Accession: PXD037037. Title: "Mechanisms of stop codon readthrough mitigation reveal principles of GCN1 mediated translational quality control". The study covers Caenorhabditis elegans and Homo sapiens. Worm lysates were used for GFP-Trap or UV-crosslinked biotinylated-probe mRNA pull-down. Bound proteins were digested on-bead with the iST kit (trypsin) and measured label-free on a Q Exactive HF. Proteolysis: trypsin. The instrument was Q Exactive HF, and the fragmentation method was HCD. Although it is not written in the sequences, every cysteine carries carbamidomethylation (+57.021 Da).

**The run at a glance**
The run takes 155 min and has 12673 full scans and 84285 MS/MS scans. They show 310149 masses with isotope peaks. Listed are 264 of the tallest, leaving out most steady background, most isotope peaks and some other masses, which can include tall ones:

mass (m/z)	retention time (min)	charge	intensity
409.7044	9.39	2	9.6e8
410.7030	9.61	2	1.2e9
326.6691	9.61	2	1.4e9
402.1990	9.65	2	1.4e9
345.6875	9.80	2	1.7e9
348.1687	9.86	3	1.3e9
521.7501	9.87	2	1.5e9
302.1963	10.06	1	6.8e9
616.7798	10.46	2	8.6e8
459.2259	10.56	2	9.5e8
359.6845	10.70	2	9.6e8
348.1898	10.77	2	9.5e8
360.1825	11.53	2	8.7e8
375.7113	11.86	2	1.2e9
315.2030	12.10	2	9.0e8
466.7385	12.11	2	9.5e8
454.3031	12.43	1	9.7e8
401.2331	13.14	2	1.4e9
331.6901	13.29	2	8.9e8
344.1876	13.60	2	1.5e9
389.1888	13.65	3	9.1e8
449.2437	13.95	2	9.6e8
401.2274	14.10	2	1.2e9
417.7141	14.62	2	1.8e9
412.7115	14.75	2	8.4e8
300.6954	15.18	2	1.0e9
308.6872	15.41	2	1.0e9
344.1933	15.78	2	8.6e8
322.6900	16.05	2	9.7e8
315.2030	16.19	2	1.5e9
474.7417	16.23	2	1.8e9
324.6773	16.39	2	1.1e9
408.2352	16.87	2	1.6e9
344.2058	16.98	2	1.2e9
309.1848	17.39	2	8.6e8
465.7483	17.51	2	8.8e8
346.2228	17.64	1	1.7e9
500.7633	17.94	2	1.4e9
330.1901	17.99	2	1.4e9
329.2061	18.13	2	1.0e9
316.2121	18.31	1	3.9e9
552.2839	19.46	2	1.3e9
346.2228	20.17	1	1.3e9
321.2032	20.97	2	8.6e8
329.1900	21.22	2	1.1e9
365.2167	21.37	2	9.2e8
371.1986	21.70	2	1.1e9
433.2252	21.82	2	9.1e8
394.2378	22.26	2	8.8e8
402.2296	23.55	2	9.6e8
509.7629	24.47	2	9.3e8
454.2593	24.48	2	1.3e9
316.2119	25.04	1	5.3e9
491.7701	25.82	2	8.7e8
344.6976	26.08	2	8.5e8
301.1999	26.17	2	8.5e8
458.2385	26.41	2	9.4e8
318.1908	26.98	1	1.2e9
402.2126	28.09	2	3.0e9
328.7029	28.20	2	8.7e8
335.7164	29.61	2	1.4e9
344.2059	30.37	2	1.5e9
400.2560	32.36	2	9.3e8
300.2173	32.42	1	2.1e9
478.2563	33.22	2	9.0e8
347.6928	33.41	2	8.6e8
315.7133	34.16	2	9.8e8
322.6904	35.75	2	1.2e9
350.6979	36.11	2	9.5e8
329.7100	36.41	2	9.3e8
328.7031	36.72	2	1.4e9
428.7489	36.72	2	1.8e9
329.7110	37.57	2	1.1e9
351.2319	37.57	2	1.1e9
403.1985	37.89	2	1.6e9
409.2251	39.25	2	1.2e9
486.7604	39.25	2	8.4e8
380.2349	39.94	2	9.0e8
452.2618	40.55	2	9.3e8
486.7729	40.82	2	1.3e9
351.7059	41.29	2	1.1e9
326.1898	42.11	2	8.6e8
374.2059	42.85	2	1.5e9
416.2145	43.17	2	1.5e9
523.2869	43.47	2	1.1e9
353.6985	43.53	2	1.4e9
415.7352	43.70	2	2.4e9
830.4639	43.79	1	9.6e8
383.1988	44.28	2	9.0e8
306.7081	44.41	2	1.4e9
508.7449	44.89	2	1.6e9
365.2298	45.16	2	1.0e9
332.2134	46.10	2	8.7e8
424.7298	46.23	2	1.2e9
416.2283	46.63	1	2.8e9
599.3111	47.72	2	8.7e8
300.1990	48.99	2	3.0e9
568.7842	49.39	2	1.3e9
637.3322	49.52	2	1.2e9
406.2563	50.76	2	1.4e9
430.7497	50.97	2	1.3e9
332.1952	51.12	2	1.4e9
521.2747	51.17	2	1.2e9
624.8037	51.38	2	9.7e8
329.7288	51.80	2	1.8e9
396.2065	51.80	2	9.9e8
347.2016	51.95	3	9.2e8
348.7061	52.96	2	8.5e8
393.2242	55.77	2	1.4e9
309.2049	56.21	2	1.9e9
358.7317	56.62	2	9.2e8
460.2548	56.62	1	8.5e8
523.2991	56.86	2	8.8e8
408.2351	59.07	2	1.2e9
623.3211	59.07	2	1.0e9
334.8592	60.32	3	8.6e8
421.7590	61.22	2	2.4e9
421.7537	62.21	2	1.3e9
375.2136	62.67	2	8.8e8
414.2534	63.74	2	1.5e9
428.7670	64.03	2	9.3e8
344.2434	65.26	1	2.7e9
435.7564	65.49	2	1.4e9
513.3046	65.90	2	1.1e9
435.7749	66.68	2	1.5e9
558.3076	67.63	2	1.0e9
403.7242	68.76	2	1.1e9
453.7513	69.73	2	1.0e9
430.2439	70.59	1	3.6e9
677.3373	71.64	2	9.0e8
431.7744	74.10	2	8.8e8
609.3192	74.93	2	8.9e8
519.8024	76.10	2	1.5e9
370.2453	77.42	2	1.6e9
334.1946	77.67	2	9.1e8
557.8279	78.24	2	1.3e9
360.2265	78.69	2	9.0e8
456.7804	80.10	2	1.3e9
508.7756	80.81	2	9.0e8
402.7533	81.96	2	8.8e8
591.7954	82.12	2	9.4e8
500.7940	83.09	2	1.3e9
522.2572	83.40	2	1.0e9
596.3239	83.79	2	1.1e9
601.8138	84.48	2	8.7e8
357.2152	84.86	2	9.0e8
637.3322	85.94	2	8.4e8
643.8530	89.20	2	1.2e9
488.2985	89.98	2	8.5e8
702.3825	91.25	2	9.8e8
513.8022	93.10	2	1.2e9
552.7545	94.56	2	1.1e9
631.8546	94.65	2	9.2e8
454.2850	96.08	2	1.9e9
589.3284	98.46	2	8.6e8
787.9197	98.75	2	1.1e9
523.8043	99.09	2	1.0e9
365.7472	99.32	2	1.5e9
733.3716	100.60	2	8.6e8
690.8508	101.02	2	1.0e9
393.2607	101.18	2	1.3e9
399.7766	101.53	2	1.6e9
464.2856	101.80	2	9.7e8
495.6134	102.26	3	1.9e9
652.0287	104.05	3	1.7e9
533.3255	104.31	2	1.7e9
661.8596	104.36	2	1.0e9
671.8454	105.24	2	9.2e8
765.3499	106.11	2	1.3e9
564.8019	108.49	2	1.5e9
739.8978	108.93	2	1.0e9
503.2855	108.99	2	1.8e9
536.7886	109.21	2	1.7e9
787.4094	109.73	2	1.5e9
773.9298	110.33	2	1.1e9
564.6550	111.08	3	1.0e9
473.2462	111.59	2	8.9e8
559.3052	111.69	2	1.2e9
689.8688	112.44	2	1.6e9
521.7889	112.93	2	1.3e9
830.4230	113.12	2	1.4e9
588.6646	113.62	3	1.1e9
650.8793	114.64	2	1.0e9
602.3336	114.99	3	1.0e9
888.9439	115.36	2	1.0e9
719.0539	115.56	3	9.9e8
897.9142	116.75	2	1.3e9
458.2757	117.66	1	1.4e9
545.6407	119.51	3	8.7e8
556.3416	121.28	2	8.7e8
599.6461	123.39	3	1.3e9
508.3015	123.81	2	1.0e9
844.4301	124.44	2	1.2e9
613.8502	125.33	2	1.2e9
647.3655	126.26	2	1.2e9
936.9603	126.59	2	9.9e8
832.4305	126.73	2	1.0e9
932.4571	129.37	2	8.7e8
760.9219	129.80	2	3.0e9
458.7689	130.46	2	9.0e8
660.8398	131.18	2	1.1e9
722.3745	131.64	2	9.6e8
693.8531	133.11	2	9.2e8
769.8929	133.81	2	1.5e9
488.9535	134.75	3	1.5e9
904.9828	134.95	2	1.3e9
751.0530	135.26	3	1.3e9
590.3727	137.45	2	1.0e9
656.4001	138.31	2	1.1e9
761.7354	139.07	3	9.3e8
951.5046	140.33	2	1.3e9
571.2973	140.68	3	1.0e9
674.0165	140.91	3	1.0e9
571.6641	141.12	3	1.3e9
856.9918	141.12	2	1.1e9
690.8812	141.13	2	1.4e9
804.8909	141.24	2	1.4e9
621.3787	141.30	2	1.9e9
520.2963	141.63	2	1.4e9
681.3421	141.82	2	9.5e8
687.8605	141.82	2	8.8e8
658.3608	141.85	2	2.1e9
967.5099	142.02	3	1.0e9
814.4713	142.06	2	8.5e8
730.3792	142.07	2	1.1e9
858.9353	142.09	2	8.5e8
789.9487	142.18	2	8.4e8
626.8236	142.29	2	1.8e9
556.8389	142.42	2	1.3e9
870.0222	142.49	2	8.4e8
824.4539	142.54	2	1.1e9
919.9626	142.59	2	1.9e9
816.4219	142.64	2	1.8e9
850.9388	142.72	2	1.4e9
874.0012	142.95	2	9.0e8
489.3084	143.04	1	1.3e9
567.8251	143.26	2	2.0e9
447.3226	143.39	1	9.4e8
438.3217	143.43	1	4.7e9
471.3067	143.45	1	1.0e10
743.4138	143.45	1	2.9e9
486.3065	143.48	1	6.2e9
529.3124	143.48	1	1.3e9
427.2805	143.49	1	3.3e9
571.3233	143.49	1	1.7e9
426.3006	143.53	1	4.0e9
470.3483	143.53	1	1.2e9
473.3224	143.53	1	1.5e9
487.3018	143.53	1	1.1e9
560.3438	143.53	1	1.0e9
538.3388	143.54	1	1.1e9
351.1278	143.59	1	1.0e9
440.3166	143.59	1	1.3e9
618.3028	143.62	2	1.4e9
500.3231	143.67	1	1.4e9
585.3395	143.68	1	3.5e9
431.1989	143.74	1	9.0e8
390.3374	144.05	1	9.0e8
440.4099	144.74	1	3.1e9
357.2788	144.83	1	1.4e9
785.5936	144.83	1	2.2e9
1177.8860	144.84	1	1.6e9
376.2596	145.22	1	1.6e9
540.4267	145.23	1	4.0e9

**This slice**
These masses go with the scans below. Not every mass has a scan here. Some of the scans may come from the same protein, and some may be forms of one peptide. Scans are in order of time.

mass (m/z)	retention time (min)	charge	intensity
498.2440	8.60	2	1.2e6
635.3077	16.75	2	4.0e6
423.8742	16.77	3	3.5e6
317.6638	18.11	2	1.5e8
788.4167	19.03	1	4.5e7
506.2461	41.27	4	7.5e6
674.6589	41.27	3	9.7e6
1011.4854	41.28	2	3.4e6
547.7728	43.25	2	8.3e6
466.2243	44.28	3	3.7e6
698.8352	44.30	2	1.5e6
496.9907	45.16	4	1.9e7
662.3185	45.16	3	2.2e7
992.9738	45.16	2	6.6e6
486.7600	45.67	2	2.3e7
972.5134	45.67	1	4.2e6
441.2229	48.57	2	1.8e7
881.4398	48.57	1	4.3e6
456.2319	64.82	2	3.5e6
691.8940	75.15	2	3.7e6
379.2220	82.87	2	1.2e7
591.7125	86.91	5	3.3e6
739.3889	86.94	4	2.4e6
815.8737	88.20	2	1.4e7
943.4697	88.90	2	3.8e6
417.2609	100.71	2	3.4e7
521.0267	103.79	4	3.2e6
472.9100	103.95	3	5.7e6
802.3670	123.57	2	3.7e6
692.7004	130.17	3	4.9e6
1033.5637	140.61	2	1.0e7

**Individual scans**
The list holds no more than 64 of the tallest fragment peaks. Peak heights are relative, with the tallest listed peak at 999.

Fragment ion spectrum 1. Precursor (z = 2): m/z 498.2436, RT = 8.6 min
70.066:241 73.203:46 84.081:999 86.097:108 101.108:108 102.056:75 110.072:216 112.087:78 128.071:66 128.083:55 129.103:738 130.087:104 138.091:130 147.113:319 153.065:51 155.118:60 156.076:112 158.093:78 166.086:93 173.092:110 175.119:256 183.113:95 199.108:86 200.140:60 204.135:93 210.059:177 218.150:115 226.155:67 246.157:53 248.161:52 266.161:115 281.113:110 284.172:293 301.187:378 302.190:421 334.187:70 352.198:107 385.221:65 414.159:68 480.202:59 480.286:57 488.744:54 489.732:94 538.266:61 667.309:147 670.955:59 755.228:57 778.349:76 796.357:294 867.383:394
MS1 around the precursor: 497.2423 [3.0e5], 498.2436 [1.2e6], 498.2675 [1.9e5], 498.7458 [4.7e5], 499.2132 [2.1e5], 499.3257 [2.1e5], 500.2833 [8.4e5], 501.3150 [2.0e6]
Matched peaks:
y1 +R: 175.12
y2 +A: 246.16
y4 +EY: 538.27
y5 +E: 667.31
y6 +E: 796.36
y7 +A: 867.38
b2 +KA: 200.14
y1-17: 158.09
y6-18: 778.35
b2-17: 183.11
a1: 101.11
a3: 301.19
p-17^2+: 489.73
imm. K-17: 84.08
imm. E: 102.06
imm. R-17: 112.09
Proposed peptides:
  KAEEEYAR	almost certain
Protein: Protein F37C4.5 (F37C4.5, O44400)

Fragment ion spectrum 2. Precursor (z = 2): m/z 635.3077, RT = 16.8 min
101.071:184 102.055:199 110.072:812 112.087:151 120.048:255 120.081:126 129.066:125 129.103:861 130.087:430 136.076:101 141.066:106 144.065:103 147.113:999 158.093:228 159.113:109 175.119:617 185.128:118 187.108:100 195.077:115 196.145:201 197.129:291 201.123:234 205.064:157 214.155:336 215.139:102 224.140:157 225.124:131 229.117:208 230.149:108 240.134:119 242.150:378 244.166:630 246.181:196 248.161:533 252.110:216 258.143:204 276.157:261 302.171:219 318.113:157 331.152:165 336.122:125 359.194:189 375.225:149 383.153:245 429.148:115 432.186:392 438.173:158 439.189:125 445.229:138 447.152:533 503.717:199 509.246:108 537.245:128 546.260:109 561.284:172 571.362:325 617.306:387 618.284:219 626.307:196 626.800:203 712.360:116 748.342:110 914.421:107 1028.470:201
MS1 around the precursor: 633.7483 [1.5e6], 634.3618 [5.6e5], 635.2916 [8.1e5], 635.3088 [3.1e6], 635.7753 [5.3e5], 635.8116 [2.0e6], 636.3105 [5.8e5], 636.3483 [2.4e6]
Matched peaks:
y1 +K: 147.11
y2 +V: 246.18
y3 +E: 375.23
y6 +AHE: 712.36
y8 +SD: 914.42
y9 +N: 1028.47
b2 +QL: 242.15
y1-18: 129.10
y1-17: 130.09
b2-18: 224.14
b2-17: 225.12
b7-18: 748.34
b8-18^2+: 439.19
b9-18^2+: 503.72
a1: 101.07
a2: 214.16
p-18^2+: 626.31
p-17^2+: 626.80
imm. E: 102.06
imm. H: 110.07
Proposed peptides:
  QLNSDAHEEVK	almost certain
Protein: AMPK1_CBM domain-containing protein (CELE_F46H5.7, H2L049)

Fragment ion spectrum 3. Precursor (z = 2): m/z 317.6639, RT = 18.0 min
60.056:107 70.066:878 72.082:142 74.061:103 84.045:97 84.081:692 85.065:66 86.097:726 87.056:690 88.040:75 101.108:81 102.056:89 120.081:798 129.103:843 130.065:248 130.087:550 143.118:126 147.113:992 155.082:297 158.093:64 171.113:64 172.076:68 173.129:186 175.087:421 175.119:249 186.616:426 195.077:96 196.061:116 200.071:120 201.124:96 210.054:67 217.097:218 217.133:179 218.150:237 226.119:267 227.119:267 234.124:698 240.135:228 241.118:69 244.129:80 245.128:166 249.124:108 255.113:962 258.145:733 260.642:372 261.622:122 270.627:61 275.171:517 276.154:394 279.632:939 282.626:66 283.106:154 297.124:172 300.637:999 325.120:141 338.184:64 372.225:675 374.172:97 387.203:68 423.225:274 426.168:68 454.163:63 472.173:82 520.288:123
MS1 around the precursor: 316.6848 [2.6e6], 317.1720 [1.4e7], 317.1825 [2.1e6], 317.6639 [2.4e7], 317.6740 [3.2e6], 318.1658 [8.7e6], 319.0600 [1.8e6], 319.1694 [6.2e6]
Matched peaks: no ion series assigned
Proposed peptides: unidentified

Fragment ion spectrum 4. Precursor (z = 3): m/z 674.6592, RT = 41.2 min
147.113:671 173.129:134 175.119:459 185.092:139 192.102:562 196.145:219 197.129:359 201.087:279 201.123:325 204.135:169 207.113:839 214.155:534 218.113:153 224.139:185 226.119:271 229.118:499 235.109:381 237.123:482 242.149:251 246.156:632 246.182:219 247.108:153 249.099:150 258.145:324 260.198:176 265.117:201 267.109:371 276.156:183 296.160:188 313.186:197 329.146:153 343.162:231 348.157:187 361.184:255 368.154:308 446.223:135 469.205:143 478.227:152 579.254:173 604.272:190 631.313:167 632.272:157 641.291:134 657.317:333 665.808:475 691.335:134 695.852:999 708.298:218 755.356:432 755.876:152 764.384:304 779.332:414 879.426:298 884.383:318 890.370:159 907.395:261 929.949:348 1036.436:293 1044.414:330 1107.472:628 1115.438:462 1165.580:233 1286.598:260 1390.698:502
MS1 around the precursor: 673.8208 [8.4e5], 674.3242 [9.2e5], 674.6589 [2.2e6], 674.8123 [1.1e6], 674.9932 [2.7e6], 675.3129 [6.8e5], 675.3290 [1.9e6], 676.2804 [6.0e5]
Matched peaks:
y1 +K: 147.11
y2 +E: 276.16
y9: 1165.58
y11 +PQ: 1390.70
y11^2+: 695.85
y12^2+ +H: 764.38
y14^2+ +TE: 879.43
y15^2+ +T: 929.95
b2 +YT: 265.12
b5 +TEH: 632.27
y2-18: 258.15
y12-17^2+: 755.88
b2-18: 247.11
b3-18: 348.16
b11-17^2+: 641.29
a2: 237.12
a5: 604.27
QAE internal: 329.15
TEH internal: 368.15
TTEH internal: 469.21
Proposed peptides:
  YTTEHPQAEQIRYEEK	highly likely
Protein: Protein F37C4.5 (F37C4.5, O44400)

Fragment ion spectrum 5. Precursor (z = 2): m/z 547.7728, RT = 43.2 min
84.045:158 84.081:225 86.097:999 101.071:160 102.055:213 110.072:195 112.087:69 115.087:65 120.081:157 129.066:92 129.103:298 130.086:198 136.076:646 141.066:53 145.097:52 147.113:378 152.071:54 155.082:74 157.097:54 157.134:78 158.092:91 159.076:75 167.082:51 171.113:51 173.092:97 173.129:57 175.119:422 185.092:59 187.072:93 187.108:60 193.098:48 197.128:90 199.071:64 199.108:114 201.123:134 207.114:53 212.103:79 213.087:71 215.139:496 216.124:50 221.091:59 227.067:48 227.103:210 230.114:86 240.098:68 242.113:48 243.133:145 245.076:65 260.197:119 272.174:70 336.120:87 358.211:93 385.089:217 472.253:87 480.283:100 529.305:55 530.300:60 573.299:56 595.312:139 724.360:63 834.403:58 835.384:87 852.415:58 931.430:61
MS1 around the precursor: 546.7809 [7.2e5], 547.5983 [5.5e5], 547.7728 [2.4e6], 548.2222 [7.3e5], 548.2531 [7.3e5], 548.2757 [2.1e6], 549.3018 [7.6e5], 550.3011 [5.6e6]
Matched peaks:
y1 +K: 147.11
y2 +L: 260.20
y4 +GY: 480.28
y5 +N[Deamidated]: 595.31
y6 +E: 724.36
y7 +Q: 852.42
b2 +LE: 243.13
y1-18: 129.10
y1-17: 130.09
y7-18: 834.40
y7-17: 835.38
a2: 215.14
GY-28 internal: 193.10
GY internal: 221.09
EN[Deamidated]-18 internal: 227.07
EN[Deamidated] internal: 245.08
N[Deamidated]GY internal: 336.12
imm. E-18: 84.05
imm. K-17: 84.08
imm. L/I: 86.10
imm. Q: 101.07
imm. E: 102.06
imm. Y: 136.08
Proposed peptides:
  LEQEN[Deamidated]GYLK	almost certain
Protein: AMPK1_CBM domain-containing protein (CELE_F46H5.7, H2L049)

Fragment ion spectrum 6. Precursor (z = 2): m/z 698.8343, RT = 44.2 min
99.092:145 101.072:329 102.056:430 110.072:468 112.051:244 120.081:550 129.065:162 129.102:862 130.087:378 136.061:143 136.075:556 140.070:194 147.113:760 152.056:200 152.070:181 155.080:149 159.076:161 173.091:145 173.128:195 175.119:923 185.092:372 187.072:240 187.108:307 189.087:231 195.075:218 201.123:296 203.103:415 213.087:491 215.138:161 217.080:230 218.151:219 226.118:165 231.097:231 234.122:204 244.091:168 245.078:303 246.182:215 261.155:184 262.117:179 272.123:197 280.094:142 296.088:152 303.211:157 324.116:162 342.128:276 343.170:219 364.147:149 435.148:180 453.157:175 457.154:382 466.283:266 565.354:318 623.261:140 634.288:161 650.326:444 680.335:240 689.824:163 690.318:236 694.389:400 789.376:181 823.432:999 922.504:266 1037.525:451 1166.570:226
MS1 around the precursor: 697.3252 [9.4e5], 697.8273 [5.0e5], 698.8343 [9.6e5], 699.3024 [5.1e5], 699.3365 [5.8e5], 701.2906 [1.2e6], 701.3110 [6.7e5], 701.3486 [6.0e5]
Matched peaks:
y1 +R: 175.12
y2 +K: 303.21
y3 +Y: 466.28
y4 +V: 565.35
y5 +E: 694.39
y6 +E: 823.43
y7 +V: 922.50
y8 +D: 1037.53
y9 +E: 1166.57
b2 +ET: 231.10
b2-18: 213.09
b3-18: 342.13
b4-18: 457.15
a1: 102.06
a2: 203.10
p-18^2+: 689.82
p-17^2+: 690.32
imm. Y: 136.08
Proposed peptides:
  ETEDVEEVYKR	almost certain
Protein: Large ribosomal subunit protein mL52 (CELE_Y95D11A.1, Q9U1P7)

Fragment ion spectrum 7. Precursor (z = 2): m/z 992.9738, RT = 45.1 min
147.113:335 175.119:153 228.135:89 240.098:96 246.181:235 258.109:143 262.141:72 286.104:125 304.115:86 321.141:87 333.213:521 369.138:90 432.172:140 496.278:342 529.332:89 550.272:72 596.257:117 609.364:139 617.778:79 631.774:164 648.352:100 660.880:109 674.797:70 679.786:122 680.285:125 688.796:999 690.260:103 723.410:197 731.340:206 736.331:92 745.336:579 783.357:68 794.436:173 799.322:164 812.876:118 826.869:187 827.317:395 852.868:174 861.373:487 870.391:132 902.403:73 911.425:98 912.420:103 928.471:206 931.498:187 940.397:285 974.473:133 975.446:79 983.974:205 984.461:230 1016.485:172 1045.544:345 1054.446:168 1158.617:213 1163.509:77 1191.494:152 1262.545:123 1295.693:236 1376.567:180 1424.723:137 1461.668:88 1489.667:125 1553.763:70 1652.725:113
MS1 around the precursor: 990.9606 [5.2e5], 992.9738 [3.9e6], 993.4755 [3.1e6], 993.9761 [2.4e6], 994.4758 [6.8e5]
Matched peaks:
y1 +K: 147.11
y2 +V: 246.18
y3 +S: 333.21
y4 +Y: 496.28
y5 +L: 609.36
y6 +N: 723.41
y7 +A: 794.44
y8 +H: 931.50
y9 +N: 1045.54
y10 +I: 1158.62
y11 +H: 1295.69
y11^2+: 648.35
y12 +E: 1424.72
y13 +E: 1553.76
b3 +SSE: 304.12
b4 +Q: 432.17
b6 +EE: 690.26
b7 +H: 827.32
b8 +I: 940.40
b9 +N: 1054.45
b10 +H: 1191.49
b10^2+: 596.26
b11 +A: 1262.55
b11^2+: 631.77
b12 +N: 1376.57
b12^2+: 688.80
b13 +L: 1489.67
b13^2+: 745.34
b14 +Y: 1652.73
b14^2+: 826.87
b15^2+ +S: 870.39
b3-18: 286.10
b12-18^2+: 679.79
b12-17^2+: 680.29
b13-18^2+: 736.33
b15-18^2+: 861.37
a7: 799.32
a10: 1163.51
a13: 1461.67
p-18^2+: 983.97
p-17^2+: 984.46
IN internal: 228.14
EQ-18 internal: 240.10
EQ internal: 258.11
Proposed peptides:
  SSEQEEHINHANLYSVK	almost certain
Protein: Apyrase apy-1 (apy-1, Q19202)

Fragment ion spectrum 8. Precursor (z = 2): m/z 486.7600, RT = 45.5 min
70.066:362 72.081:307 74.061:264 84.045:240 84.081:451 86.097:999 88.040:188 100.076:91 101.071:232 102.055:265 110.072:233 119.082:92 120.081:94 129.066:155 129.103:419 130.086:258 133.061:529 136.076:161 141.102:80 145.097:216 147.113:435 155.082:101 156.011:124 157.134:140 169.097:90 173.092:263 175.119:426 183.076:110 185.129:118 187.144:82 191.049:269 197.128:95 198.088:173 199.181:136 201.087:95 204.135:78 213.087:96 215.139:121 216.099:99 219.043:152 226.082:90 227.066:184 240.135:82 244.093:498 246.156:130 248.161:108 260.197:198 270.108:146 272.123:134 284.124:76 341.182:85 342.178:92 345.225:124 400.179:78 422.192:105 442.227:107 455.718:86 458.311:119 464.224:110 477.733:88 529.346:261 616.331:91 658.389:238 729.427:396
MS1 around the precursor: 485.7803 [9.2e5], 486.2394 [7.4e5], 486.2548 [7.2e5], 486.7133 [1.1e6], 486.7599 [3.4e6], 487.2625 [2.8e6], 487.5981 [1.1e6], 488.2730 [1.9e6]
Matched peaks:
y1 +R: 175.12
y2 +A: 246.16
y3 +V: 345.23
y4 +L: 458.31
y5 +A: 529.35
y6 +E: 658.39
y7 +A: 729.43
b2 +DQ: 244.09
b2-18: 226.08
b2-17: 227.07
a1: 88.04
a2: 216.10
AEA internal: 272.12
imm. V: 72.08
imm. E-18: 84.05
imm. L/I: 86.10
imm. Q: 101.07
imm. E: 102.06
Proposed peptides:
  DQAEALVAR	almost certain
Protein: Large ribosomal subunit protein mL52 (CELE_Y95D11A.1, Q9U1P7)

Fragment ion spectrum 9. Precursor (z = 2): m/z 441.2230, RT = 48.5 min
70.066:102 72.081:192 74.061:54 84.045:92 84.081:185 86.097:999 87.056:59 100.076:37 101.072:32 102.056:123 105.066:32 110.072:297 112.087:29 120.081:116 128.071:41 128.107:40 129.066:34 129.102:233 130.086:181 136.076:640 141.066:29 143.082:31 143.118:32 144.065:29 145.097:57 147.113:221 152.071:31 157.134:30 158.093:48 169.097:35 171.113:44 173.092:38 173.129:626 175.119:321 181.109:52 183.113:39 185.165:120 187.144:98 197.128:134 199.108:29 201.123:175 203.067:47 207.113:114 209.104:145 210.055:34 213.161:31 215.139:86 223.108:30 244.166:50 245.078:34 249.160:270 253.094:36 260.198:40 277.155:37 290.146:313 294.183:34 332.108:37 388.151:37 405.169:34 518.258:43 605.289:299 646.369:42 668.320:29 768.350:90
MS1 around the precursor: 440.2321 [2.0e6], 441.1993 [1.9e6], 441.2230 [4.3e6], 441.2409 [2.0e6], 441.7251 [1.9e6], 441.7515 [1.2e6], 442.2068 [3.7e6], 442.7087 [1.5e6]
Matched peaks:
y1 +R: 175.12
y2 +D: 290.15
y3 +D: 405.17
y4 +I: 518.26
y5 +S: 605.29
y6 +Y: 768.35
b2 +LY: 277.16
y1-17: 158.09
y3-17: 388.15
a2: 249.16
SI-28 internal: 173.13
SI-18 internal: 183.11
SI internal: 201.12
imm. L/I: 86.10
imm. R-17: 112.09
imm. Y: 136.08
Proposed peptides:
  LYSIDDR	almost certain
Protein: Apyrase apy-1 (apy-1, Q19202)

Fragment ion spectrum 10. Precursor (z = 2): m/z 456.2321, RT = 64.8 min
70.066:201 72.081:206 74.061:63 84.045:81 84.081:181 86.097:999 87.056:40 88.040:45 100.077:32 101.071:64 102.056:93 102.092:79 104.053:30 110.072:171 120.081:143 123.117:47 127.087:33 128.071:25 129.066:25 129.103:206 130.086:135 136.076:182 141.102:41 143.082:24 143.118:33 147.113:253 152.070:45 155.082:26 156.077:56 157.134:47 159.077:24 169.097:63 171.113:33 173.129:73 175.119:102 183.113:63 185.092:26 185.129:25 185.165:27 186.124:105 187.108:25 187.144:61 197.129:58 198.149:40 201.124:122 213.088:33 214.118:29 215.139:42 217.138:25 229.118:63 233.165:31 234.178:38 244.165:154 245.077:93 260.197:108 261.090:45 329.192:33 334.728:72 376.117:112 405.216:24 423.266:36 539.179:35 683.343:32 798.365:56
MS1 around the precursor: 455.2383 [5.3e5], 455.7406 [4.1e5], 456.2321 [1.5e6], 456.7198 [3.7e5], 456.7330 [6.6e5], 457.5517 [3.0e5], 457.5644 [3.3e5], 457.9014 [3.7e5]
Matched peaks:
y1 +K: 147.11
y2 +I: 260.20
y5 +EMY: 683.34
y6 +D: 798.37
b2 +LD: 229.12
y1-18: 129.10
y1-17: 130.09
a2: 201.12
DEM internal: 376.12
DEMY internal: 539.18
imm. E-18: 84.05
imm. K-17: 84.08
imm. L/I: 86.10
imm. D: 88.04
imm. E: 102.06
imm. M: 104.05
imm. Y: 136.08
Proposed peptides:
  LDEMYIK	highly likely
Protein: BAAT/acyl-CoA thioester hydrolase protein (C31H5.6, B3WFZ3)

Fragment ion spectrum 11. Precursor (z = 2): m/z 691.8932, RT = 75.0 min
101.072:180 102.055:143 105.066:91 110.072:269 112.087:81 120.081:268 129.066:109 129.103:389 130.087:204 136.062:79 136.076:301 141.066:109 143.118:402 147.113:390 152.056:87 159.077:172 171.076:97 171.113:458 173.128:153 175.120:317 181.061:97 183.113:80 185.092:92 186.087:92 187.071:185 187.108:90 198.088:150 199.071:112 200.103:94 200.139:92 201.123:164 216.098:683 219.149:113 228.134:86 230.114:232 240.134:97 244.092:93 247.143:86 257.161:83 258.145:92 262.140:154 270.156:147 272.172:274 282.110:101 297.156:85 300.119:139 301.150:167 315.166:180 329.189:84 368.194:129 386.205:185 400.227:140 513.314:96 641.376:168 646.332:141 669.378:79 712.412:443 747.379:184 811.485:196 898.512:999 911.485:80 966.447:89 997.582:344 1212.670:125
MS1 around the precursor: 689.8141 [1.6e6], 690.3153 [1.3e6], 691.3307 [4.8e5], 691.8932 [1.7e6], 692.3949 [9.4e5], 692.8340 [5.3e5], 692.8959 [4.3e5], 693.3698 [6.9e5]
Matched peaks:
y1 +R: 175.12
y2 +P: 272.17
y3 +Q: 400.23
y4 +I: 513.31
y5 +Q: 641.38
y6 +A: 712.41
y7 +V: 811.49
y8 +S: 898.51
y9 +V: 997.58
y11 +SQ: 1212.67
b2 +AV: 171.11
b3 +S: 258.15
b4 +Q: 386.21
b3-18: 240.13
b4-18: 368.19
a2: 143.12
VSQ-18 internal: 297.16
VSQ internal: 315.17
imm. Q: 101.07
imm. R-17: 112.09
Proposed peptides:
  AVSQVSVAQIQPR	almost certain
Protein: PDZ GRASP-type domain-containing protein (CELE_Y42H9AR.1, Q9N3Y1)

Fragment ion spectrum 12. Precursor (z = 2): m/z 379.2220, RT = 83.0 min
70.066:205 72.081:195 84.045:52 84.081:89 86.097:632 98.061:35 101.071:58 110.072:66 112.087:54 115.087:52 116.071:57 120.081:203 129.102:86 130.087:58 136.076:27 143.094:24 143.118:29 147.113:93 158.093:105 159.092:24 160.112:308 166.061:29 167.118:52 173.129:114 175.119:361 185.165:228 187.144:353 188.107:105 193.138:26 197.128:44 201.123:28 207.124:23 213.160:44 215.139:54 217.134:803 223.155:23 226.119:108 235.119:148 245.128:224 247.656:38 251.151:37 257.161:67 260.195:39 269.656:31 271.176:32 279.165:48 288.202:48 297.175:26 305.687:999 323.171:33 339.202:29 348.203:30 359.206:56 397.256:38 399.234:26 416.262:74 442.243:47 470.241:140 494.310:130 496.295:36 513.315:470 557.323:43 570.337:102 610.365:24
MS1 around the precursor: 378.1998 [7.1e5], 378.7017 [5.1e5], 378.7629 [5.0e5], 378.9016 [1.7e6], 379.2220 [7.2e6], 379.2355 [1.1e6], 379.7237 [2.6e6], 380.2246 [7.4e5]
Matched peaks: no ion series assigned
Proposed peptides: none found

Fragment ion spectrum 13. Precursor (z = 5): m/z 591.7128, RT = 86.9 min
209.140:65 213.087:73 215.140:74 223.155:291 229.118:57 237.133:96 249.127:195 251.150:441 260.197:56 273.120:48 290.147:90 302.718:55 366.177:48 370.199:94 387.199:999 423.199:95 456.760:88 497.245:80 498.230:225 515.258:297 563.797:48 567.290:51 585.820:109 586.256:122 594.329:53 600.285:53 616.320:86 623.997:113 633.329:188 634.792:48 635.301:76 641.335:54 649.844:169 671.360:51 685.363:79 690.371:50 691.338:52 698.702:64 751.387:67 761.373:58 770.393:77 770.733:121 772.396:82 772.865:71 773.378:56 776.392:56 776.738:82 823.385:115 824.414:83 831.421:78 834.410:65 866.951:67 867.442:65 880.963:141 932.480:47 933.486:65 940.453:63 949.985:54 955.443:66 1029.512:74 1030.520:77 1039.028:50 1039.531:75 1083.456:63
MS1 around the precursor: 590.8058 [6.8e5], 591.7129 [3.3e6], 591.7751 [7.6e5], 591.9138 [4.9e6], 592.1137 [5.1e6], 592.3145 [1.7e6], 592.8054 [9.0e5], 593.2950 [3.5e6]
Matched peaks:
y2 +DR: 290.15
y3 +P: 387.20
y4 +Q: 515.26
y6 +GL: 685.36
y7 +S: 772.40
b2 +HL: 251.15
b5 +HID: 616.32
b10^2+: 585.82
b11^2+ +Q: 649.84
b14^2+ +PEH: 831.42
b15^2+ +V: 880.96
b16^3+ +H: 633.33
b21^3+: 776.39
y2-17: 273.12
y4-18: 497.25
y4-17: 498.23
y4-18^2+: 249.13
b3-18: 370.20
b9-18: 1039.53
b11-17^2+: 641.34
a2: 223.16
HV-28 internal: 209.14
PD internal: 213.09
TL internal: 215.14
ID internal: 229.12
HV internal: 237.13
HID internal: 366.18
PEHVH internal: 600.29
Proposed peptides:
  HLHIDKPDTLQPEHVHITASGLQPDR	almost certain
Protein: BAAT/acyl-CoA thioester hydrolase protein (C31H5.6, B3WFZ3)

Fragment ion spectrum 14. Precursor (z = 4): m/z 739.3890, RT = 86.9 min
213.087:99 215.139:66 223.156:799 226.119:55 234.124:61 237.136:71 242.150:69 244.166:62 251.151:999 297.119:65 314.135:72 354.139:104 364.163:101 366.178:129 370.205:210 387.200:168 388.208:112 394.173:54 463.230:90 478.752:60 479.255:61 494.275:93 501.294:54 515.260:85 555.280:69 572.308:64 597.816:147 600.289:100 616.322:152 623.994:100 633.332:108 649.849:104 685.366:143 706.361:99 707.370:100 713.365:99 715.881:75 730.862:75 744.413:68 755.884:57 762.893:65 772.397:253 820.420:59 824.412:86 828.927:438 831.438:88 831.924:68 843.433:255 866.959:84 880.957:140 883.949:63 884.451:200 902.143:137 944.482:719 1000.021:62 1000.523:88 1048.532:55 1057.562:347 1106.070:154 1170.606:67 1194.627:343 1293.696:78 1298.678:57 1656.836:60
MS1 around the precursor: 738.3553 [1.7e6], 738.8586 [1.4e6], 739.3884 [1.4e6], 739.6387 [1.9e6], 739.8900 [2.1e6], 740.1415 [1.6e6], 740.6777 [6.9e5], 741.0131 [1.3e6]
The same neutral mass as scan 13, in a different charge state and at about the same time. Shared peaks include scan 13's b5, b11^2+, b15^2+, b16^3+, y3, y4, y6 and y7.
Matched peaks:
y3 +PDR: 387.20
y4 +Q: 515.26
y6 +GL: 685.37
y7 +S: 772.40
y8 +A: 843.43
y9 +T: 944.48
y11 +HI: 1194.63
y11^2+: 597.82
y12 +V: 1293.70
y13^2+ +H: 715.88
y15 +PE: 1656.84
y15^2+: 828.93
y18^2+ +TLQ: 1000.02
y20^2+ +PD: 1106.07
y24^3+: 902.14
b2 +HL: 251.15
b3 +H: 388.21
b4 +I: 501.29
b5 +D: 616.32
b6 +K: 744.41
b8^2+ +PD: 478.75
b11 +TLQ: 1298.68
b11^2+: 649.85
b13^2+ +PE: 762.89
b15^2+ +HV: 880.96
b16^3+ +H: 633.33
y13-17^2+: 707.37
y15-17^2+: 820.42
y16-18^2+: 883.95
y16-17^2+: 884.45
y19-18^2+: 1048.53
b3-18: 370.21
a2: 223.16
PD internal: 213.09
TL internal: 215.14
QP internal: 226.12
HV internal: 237.14
LQ internal: 242.15
PDT internal: 314.14
PEH internal: 364.16
HID internal: 366.18
PEHV internal: 463.23
HIDK internal: 494.28
PDTLQ internal: 555.28
PEHVH internal: 600.29
b8^2+ isotope: 479.26
y18^2+ isotope: 1000.52
Proposed peptides:
  HLHIDKPDTLQPEHVHITASGLQPDR	almost certain
Protein: BAAT/acyl-CoA thioester hydrolase protein (C31H5.6, B3WFZ3)

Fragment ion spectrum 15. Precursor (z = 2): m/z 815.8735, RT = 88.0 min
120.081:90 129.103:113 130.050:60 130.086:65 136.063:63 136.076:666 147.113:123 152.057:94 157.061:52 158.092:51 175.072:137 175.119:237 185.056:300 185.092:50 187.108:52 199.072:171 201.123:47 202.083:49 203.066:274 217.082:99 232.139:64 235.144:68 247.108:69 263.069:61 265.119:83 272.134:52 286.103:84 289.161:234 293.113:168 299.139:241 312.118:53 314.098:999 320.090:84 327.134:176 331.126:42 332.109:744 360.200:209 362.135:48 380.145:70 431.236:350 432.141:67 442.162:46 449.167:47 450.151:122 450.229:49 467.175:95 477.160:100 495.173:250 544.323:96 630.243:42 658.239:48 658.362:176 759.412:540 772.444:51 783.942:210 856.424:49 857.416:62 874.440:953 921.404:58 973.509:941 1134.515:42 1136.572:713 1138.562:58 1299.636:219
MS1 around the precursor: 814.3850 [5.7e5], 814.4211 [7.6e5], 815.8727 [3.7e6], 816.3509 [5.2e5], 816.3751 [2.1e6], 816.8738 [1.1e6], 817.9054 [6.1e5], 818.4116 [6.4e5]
Matched peaks:
y1 +R: 175.12
y2 +G: 232.14
y3 +G: 289.16
y4 +A: 360.20
y5 +A: 431.24
y6 +I: 544.32
y7 +N: 658.36
y8 +T: 759.41
y9 +D: 874.44
y10 +V: 973.51
y11 +Y: 1136.57
y12 +Y: 1299.64
b2 +DS: 203.07
b3 +E: 332.11
b4 +Y: 495.17
b5 +Y: 658.24
y1-17: 158.09
y3-17: 272.13
y9-18: 856.42
y9-17: 857.42
b2-18: 185.06
b3-18: 314.10
b4-18: 477.16
a2: 175.07
a4: 467.18
a5: 630.24
SE-18 internal: 199.07
SE internal: 217.08
EY-28 internal: 265.12
EY internal: 293.11
YY-28 internal: 299.14
YY internal: 327.13
DTN internal: 331.13
SEY-18 internal: 362.14
SEY internal: 380.15
imm. Y: 136.08
Proposed peptides:
  DSEYYVDTNIAAGGR	almost certain
Protein: Apyrase apy-1 (apy-1, Q19202)

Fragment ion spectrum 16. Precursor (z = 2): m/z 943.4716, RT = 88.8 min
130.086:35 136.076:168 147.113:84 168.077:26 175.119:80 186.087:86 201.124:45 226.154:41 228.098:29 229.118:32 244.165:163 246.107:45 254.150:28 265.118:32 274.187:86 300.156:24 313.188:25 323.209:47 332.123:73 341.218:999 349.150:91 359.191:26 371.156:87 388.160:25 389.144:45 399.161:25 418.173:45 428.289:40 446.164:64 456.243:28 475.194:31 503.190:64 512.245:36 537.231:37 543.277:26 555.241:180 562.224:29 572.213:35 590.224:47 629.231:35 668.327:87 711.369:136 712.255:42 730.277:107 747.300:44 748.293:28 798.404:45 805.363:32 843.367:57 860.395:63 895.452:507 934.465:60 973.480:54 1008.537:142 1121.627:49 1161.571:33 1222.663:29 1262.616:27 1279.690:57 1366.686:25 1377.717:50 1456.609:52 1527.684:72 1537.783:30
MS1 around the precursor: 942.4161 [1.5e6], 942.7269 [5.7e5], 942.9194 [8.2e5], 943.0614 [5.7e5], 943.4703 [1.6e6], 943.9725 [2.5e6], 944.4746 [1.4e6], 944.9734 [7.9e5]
Matched peaks:
y1 +K: 147.11
y2 +P: 244.17
y3 +P: 341.22
y4 +D: 456.24
y5 +S: 543.28
y7 +PA: 711.37
y8 +S: 798.40
y9 +P: 895.45
y10 +I: 1008.54
y11 +I: 1121.63
y12 +T: 1222.66
y13 +G: 1279.69
y17: 1537.78
b2 +QG: 186.09
b3 +Y: 349.15
y1-17: 130.09
y2-18: 226.15
y3-18: 323.21
b2-18: 168.08
b3-17: 332.12
b4-18: 388.16
b4-17: 389.14
b5-17: 446.16
b6-17: 503.19
b7-17: 590.22
b9-18: 747.30
b9-17: 748.29
b10-18: 860.40
b11-18: 973.48
p-18^2+: 934.47
SGT-18 internal: 228.10
SGT internal: 246.11
SGTI internal: 359.19
PASD internal: 371.16
PSPASD internal: 555.24
imm. Y: 136.08
Proposed peptides:
  QGYGGGSGTIIPSPASDPPK	almost certain
Protein: Ras-related protein rab-11.1 (rab-11.1, O01803)

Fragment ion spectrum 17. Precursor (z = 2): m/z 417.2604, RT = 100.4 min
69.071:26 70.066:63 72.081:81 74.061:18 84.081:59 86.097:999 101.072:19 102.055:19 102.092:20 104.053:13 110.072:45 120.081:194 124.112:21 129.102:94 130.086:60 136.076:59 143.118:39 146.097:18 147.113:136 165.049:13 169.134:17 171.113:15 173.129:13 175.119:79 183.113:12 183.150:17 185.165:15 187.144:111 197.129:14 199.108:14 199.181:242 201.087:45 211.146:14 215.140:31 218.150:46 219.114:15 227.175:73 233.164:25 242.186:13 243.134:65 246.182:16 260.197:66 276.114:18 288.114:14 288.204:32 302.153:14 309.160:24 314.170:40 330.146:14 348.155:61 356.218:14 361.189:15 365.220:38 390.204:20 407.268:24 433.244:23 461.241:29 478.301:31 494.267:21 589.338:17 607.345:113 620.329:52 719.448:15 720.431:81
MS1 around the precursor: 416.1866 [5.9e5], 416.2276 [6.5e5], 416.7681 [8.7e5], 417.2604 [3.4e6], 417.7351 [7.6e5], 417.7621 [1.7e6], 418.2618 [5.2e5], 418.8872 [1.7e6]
Matched peaks:
y1 +K: 147.11
y2 +I: 260.20
y3 +F: 407.27
y4 +A: 478.30
y5 +E: 607.35
y6 +L: 720.43
b2 +IL: 227.18
b3 +E: 356.22
y1-18: 129.10
y1-17: 130.09
y2-18: 242.19
y5-18: 589.34
a2: 199.18
EA internal: 201.09
LE-28 internal: 215.14
AF internal: 219.11
LE internal: 243.13
LEA internal: 314.17
EAF-18 internal: 330.15
EAF internal: 348.16
LEAF internal: 461.24
imm. K-17: 84.08
imm. L/I: 86.10
imm. E: 102.06
imm. F: 120.08
Proposed peptides:
  ILEAFIK	about even
  IIEAFIK	about even
  ILLEFAK	less likely
Protein: Serine/threonine-protein phosphatase 6 regulatory subunit (saps-1, B2D6K9)

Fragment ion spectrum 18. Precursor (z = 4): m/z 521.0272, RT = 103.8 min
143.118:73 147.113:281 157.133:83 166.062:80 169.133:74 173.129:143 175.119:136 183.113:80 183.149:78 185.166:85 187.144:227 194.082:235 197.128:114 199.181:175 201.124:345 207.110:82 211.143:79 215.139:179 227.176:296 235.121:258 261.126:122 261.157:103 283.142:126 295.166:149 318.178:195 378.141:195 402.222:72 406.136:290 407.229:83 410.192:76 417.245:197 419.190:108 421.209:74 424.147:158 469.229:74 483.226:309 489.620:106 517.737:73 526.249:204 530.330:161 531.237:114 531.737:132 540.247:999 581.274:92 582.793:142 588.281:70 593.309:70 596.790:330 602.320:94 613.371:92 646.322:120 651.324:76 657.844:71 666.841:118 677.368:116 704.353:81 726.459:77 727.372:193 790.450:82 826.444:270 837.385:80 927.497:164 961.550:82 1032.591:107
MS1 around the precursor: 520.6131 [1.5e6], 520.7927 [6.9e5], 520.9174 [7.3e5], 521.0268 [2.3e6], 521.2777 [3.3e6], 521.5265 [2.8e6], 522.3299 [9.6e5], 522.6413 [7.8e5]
Matched peaks:
y1 +K: 147.11
y2 +N: 261.16
y3 +G: 318.18
y4 +V: 417.25
y5 +L: 530.33
y6 +M[Oxidation]: 677.37
y7 +I: 790.45
b5: 651.32
b7 +AD: 837.39
b8^2+ +Q: 483.23
b9^2+ +N: 540.25
b10^2+ +I: 596.79
b11^2+ +V: 646.32
y6-64: 613.37
b6-18: 704.35
b7-18^2+: 410.19
b9-18^2+: 531.24
b9-17^2+: 531.74
b10-17^2+: 588.28
a2: 215.14
Proposed peptides:
  ELRDHADQNIVIM[Oxidation]LVGNK	almost certain
Protein: Ras-related protein rab-11.1 (rab-11.1, O01803)

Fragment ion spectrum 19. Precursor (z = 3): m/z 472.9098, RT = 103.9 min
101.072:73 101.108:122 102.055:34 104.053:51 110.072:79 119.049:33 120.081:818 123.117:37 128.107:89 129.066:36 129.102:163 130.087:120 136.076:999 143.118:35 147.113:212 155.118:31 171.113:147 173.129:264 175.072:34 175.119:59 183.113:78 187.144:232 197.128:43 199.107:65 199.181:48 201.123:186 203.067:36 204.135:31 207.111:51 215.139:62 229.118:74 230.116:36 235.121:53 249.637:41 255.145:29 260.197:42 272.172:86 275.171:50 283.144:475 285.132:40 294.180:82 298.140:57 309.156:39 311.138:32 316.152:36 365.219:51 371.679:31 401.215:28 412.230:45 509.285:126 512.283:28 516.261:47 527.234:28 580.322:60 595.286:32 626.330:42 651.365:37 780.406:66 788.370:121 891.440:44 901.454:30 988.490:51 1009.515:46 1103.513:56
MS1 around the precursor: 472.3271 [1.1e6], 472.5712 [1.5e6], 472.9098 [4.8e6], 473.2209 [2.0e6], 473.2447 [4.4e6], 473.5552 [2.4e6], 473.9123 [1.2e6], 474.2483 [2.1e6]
Matched peaks:
y1 +K: 147.11
y2 +F: 294.18
y4 +AF: 512.28
y7 +EM[Oxidation]I: 901.45
y8 +S: 988.49
b2 +LD: 229.12
b5 +ISS: 516.26
y1-18: 129.10
y1-17: 130.09
a2: 201.12
DIS-18 internal: 298.14
DIS internal: 316.15
imm. K: 101.11
imm. E: 102.06
imm. M: 104.05
imm. F: 120.08
Proposed peptides:
  LDISSEM[Oxidation]IAFFK	about even
Protein: Protein containing ALS2cr12 (ALS2CR12) signature (CELE_Y38C1AB.3, G5ECN7), if the peptide is right

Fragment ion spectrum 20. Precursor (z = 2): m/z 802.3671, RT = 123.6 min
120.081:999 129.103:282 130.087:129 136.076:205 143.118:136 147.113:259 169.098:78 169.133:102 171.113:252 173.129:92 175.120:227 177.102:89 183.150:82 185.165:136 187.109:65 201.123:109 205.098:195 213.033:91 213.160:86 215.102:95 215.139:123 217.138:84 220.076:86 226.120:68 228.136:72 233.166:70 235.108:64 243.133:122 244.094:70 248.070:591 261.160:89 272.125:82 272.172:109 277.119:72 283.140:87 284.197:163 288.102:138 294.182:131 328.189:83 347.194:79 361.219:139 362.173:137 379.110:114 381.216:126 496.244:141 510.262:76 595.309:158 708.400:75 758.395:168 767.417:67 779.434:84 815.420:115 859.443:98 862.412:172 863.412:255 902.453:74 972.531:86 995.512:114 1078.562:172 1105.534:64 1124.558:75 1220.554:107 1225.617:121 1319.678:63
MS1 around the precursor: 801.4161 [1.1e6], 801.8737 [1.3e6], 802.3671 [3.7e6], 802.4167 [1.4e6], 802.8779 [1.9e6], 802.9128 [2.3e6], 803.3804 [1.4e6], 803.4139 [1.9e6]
Matched peaks:
y1 +K: 147.11
y2 +F: 294.18
y3 +S: 381.22
y4 +D: 496.24
y5 +V: 595.31
y6 +I: 708.40
y7 +A: 779.43
y10 +GNQ: 1078.56
y11 +F: 1225.62
b2 +SC: 248.07
b3 +M: 379.11
y1-18: 129.10
y1-17: 130.09
a2: 220.08
AIV internal: 284.20
IVD internal: 328.19
imm. F: 120.08
Proposed peptides:
  SCMFGNQAIVDSFK	almost certain
Protein: DUF4440 domain-containing protein (CELE_T02D1.8, G5ECA7)

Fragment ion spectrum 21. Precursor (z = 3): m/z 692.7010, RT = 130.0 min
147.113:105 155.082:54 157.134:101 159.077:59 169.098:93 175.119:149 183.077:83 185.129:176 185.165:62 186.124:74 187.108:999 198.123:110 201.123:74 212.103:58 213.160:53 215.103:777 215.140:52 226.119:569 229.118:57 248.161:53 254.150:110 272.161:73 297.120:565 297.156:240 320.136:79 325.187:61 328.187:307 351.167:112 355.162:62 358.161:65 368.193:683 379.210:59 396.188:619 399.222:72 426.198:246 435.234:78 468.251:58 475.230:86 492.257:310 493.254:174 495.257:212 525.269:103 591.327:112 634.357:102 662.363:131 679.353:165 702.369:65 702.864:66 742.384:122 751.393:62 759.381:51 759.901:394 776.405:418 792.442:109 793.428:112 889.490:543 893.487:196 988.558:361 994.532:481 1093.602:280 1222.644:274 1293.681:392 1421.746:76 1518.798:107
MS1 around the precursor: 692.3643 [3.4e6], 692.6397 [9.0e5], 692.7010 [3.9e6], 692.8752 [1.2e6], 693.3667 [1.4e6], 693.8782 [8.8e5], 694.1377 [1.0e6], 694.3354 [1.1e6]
Matched peaks: no ion series assigned
Proposed peptides: unassigned

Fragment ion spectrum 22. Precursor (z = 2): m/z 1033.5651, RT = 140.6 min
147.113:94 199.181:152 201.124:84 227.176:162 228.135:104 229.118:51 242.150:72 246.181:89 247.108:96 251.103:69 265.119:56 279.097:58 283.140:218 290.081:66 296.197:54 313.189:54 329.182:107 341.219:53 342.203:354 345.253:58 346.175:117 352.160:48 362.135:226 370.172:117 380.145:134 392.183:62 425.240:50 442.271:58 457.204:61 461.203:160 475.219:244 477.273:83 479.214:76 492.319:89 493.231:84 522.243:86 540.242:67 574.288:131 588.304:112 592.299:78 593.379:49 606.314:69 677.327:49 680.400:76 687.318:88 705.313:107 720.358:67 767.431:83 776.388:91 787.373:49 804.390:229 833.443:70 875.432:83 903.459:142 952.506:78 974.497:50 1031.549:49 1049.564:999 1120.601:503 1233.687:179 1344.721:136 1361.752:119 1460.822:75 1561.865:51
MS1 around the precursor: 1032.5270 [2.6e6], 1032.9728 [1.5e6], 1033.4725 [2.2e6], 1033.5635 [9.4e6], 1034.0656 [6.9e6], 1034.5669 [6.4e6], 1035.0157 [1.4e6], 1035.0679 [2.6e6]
Matched peaks:
y1 +K: 147.11
y2 +V: 246.18
y3 +V: 345.25
y4 +F: 492.32
y6 +ST: 680.40
y7 +S: 767.43
y9 +GQ: 952.51
y10 +P: 1049.56
y11 +A: 1120.60
y12 +L: 1233.69
y13 +Q: 1361.75
y14 +V: 1460.82
y15 +T: 1561.87
b2 +IL: 227.18
b3 +D: 342.20
b5 +YT: 606.31
b7 +VQ: 833.44
y10-18: 1031.55
y13-17: 1344.72
b5-18: 588.30
a2: 199.18
TV internal: 201.12
VQ internal: 228.14
LD internal: 229.12
QL internal: 242.15
YT-18 internal: 247.11
DY-28 internal: 251.10
YT internal: 265.12
DY internal: 279.10
PGQ internal: 283.14
QLA internal: 313.19
TVQ internal: 329.18
VQL internal: 341.22
DYT-18 internal: 362.14
PGQS internal: 370.17
DYT internal: 380.15
LDY internal: 392.18
PGQSS internal: 457.20
DYTV internal: 479.21
LDYT internal: 493.23
Proposed peptides:
  ILDYTVQLAPGQSSTFVVK	almost certain
Protein: Protein F37C4.5 (F37C4.5, O44400)

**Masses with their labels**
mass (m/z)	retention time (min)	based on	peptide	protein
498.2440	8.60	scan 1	KAEEEYAR	F37C4.5
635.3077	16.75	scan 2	QLNSDAHEEVK	AMPK1_CBM domain-containing protein (H2L049)
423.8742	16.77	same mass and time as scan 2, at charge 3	QLNSDAHEEVK	AMPK1_CBM domain-containing protein (H2L049)
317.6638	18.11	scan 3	unassigned	-
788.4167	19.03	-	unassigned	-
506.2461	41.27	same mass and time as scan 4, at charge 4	YTTEHPQAEQIRYEEK	F37C4.5
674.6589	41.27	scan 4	YTTEHPQAEQIRYEEK	F37C4.5
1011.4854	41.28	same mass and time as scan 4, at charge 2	YTTEHPQAEQIRYEEK	F37C4.5
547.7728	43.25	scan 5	LEQEN[Deamidated]GYLK	AMPK1_CBM domain-containing protein (H2L049)
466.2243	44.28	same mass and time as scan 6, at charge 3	ETEDVEEVYKR	Large ribosomal subunit protein mL52 (Q9U1P7)
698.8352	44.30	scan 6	ETEDVEEVYKR	Large ribosomal subunit protein mL52 (Q9U1P7)
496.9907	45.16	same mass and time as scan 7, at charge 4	SSEQEEHINHANLYSVK	apy-1
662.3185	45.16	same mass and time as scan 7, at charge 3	SSEQEEHINHANLYSVK	apy-1
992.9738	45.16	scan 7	SSEQEEHINHANLYSVK	apy-1
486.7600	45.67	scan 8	DQAEALVAR	Large ribosomal subunit protein mL52 (Q9U1P7)
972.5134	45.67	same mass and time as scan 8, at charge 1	DQAEALVAR	Large ribosomal subunit protein mL52 (Q9U1P7)
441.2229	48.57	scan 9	LYSIDDR	apy-1
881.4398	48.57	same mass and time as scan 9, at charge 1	LYSIDDR	apy-1
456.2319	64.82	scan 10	LDEMYIK	C31H5.6
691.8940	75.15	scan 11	AVSQVSVAQIQPR	PDZ GRASP-type domain-containing protein (Q9N3Y1)
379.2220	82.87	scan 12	unassigned	-
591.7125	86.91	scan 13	HLHIDKPDTLQPEHVHITASGLQPDR	C31H5.6
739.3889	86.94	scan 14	HLHIDKPDTLQPEHVHITASGLQPDR	C31H5.6
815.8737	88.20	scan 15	DSEYYVDTNIAAGGR	apy-1
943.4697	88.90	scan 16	QGYGGGSGTIIPSPASDPPK	rab-11.1
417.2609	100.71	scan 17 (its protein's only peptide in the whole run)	ILEAFIK (I or L uncertain)	saps-1 (rests on one peptide)
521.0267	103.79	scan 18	ELRDHADQNIVIM[Oxidation]LVGNK	rab-11.1
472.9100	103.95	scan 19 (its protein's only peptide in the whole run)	LDISSEM[Oxidation]IAFFK (uncertain)	Protein containing ALS2cr12 (ALS2CR12) signature (G5ECN7), if the peptide is right (rests on one peptide)
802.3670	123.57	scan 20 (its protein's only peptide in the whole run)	SCMFGNQAIVDSFK	DUF4440 domain-containing protein (G5ECA7) (rests on one peptide)
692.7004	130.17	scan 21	unassigned	-
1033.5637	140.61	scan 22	ILDYTVQLAPGQSSTFVVK	F37C4.5

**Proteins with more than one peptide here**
- Scans 1, 4 and 22: 3 peptides of Protein F37C4.5 (F37C4.5, O44400). These scans cover residues 174-181 and 521-555 of its 556 residues.
- Scans 2 and 5: 2 peptides of AMPK1_CBM domain-containing protein (CELE_F46H5.7, H2L049). These scans cover residues 287-297 and 339-347 of its 578 residues.
- Scans 6 and 8: 2 peptides of Large ribosomal subunit protein mL52 (CELE_Y95D11A.1, Q9U1P7). These scans cover residues 33-41 and 108-118 of its 144 residues.
- Scans 7, 9 and 15: 3 peptides of Apyrase apy-1 (apy-1, Q19202). These scans cover residues 32-48, 100-114 and 128-134 of its 355 residues.
- Scans 10, 13 and 14: 2 peptides of BAAT/acyl-CoA thioester hydrolase protein (C31H5.6, B3WFZ3). These scans cover residues 3-28 and 115-121 of its 432 residues.
- Scans 16 and 18: 2 peptides of Ras-related protein rab-11.1 (rab-11.1, O01803). These scans cover residues 108-125 and 186-205 of its 211 residues.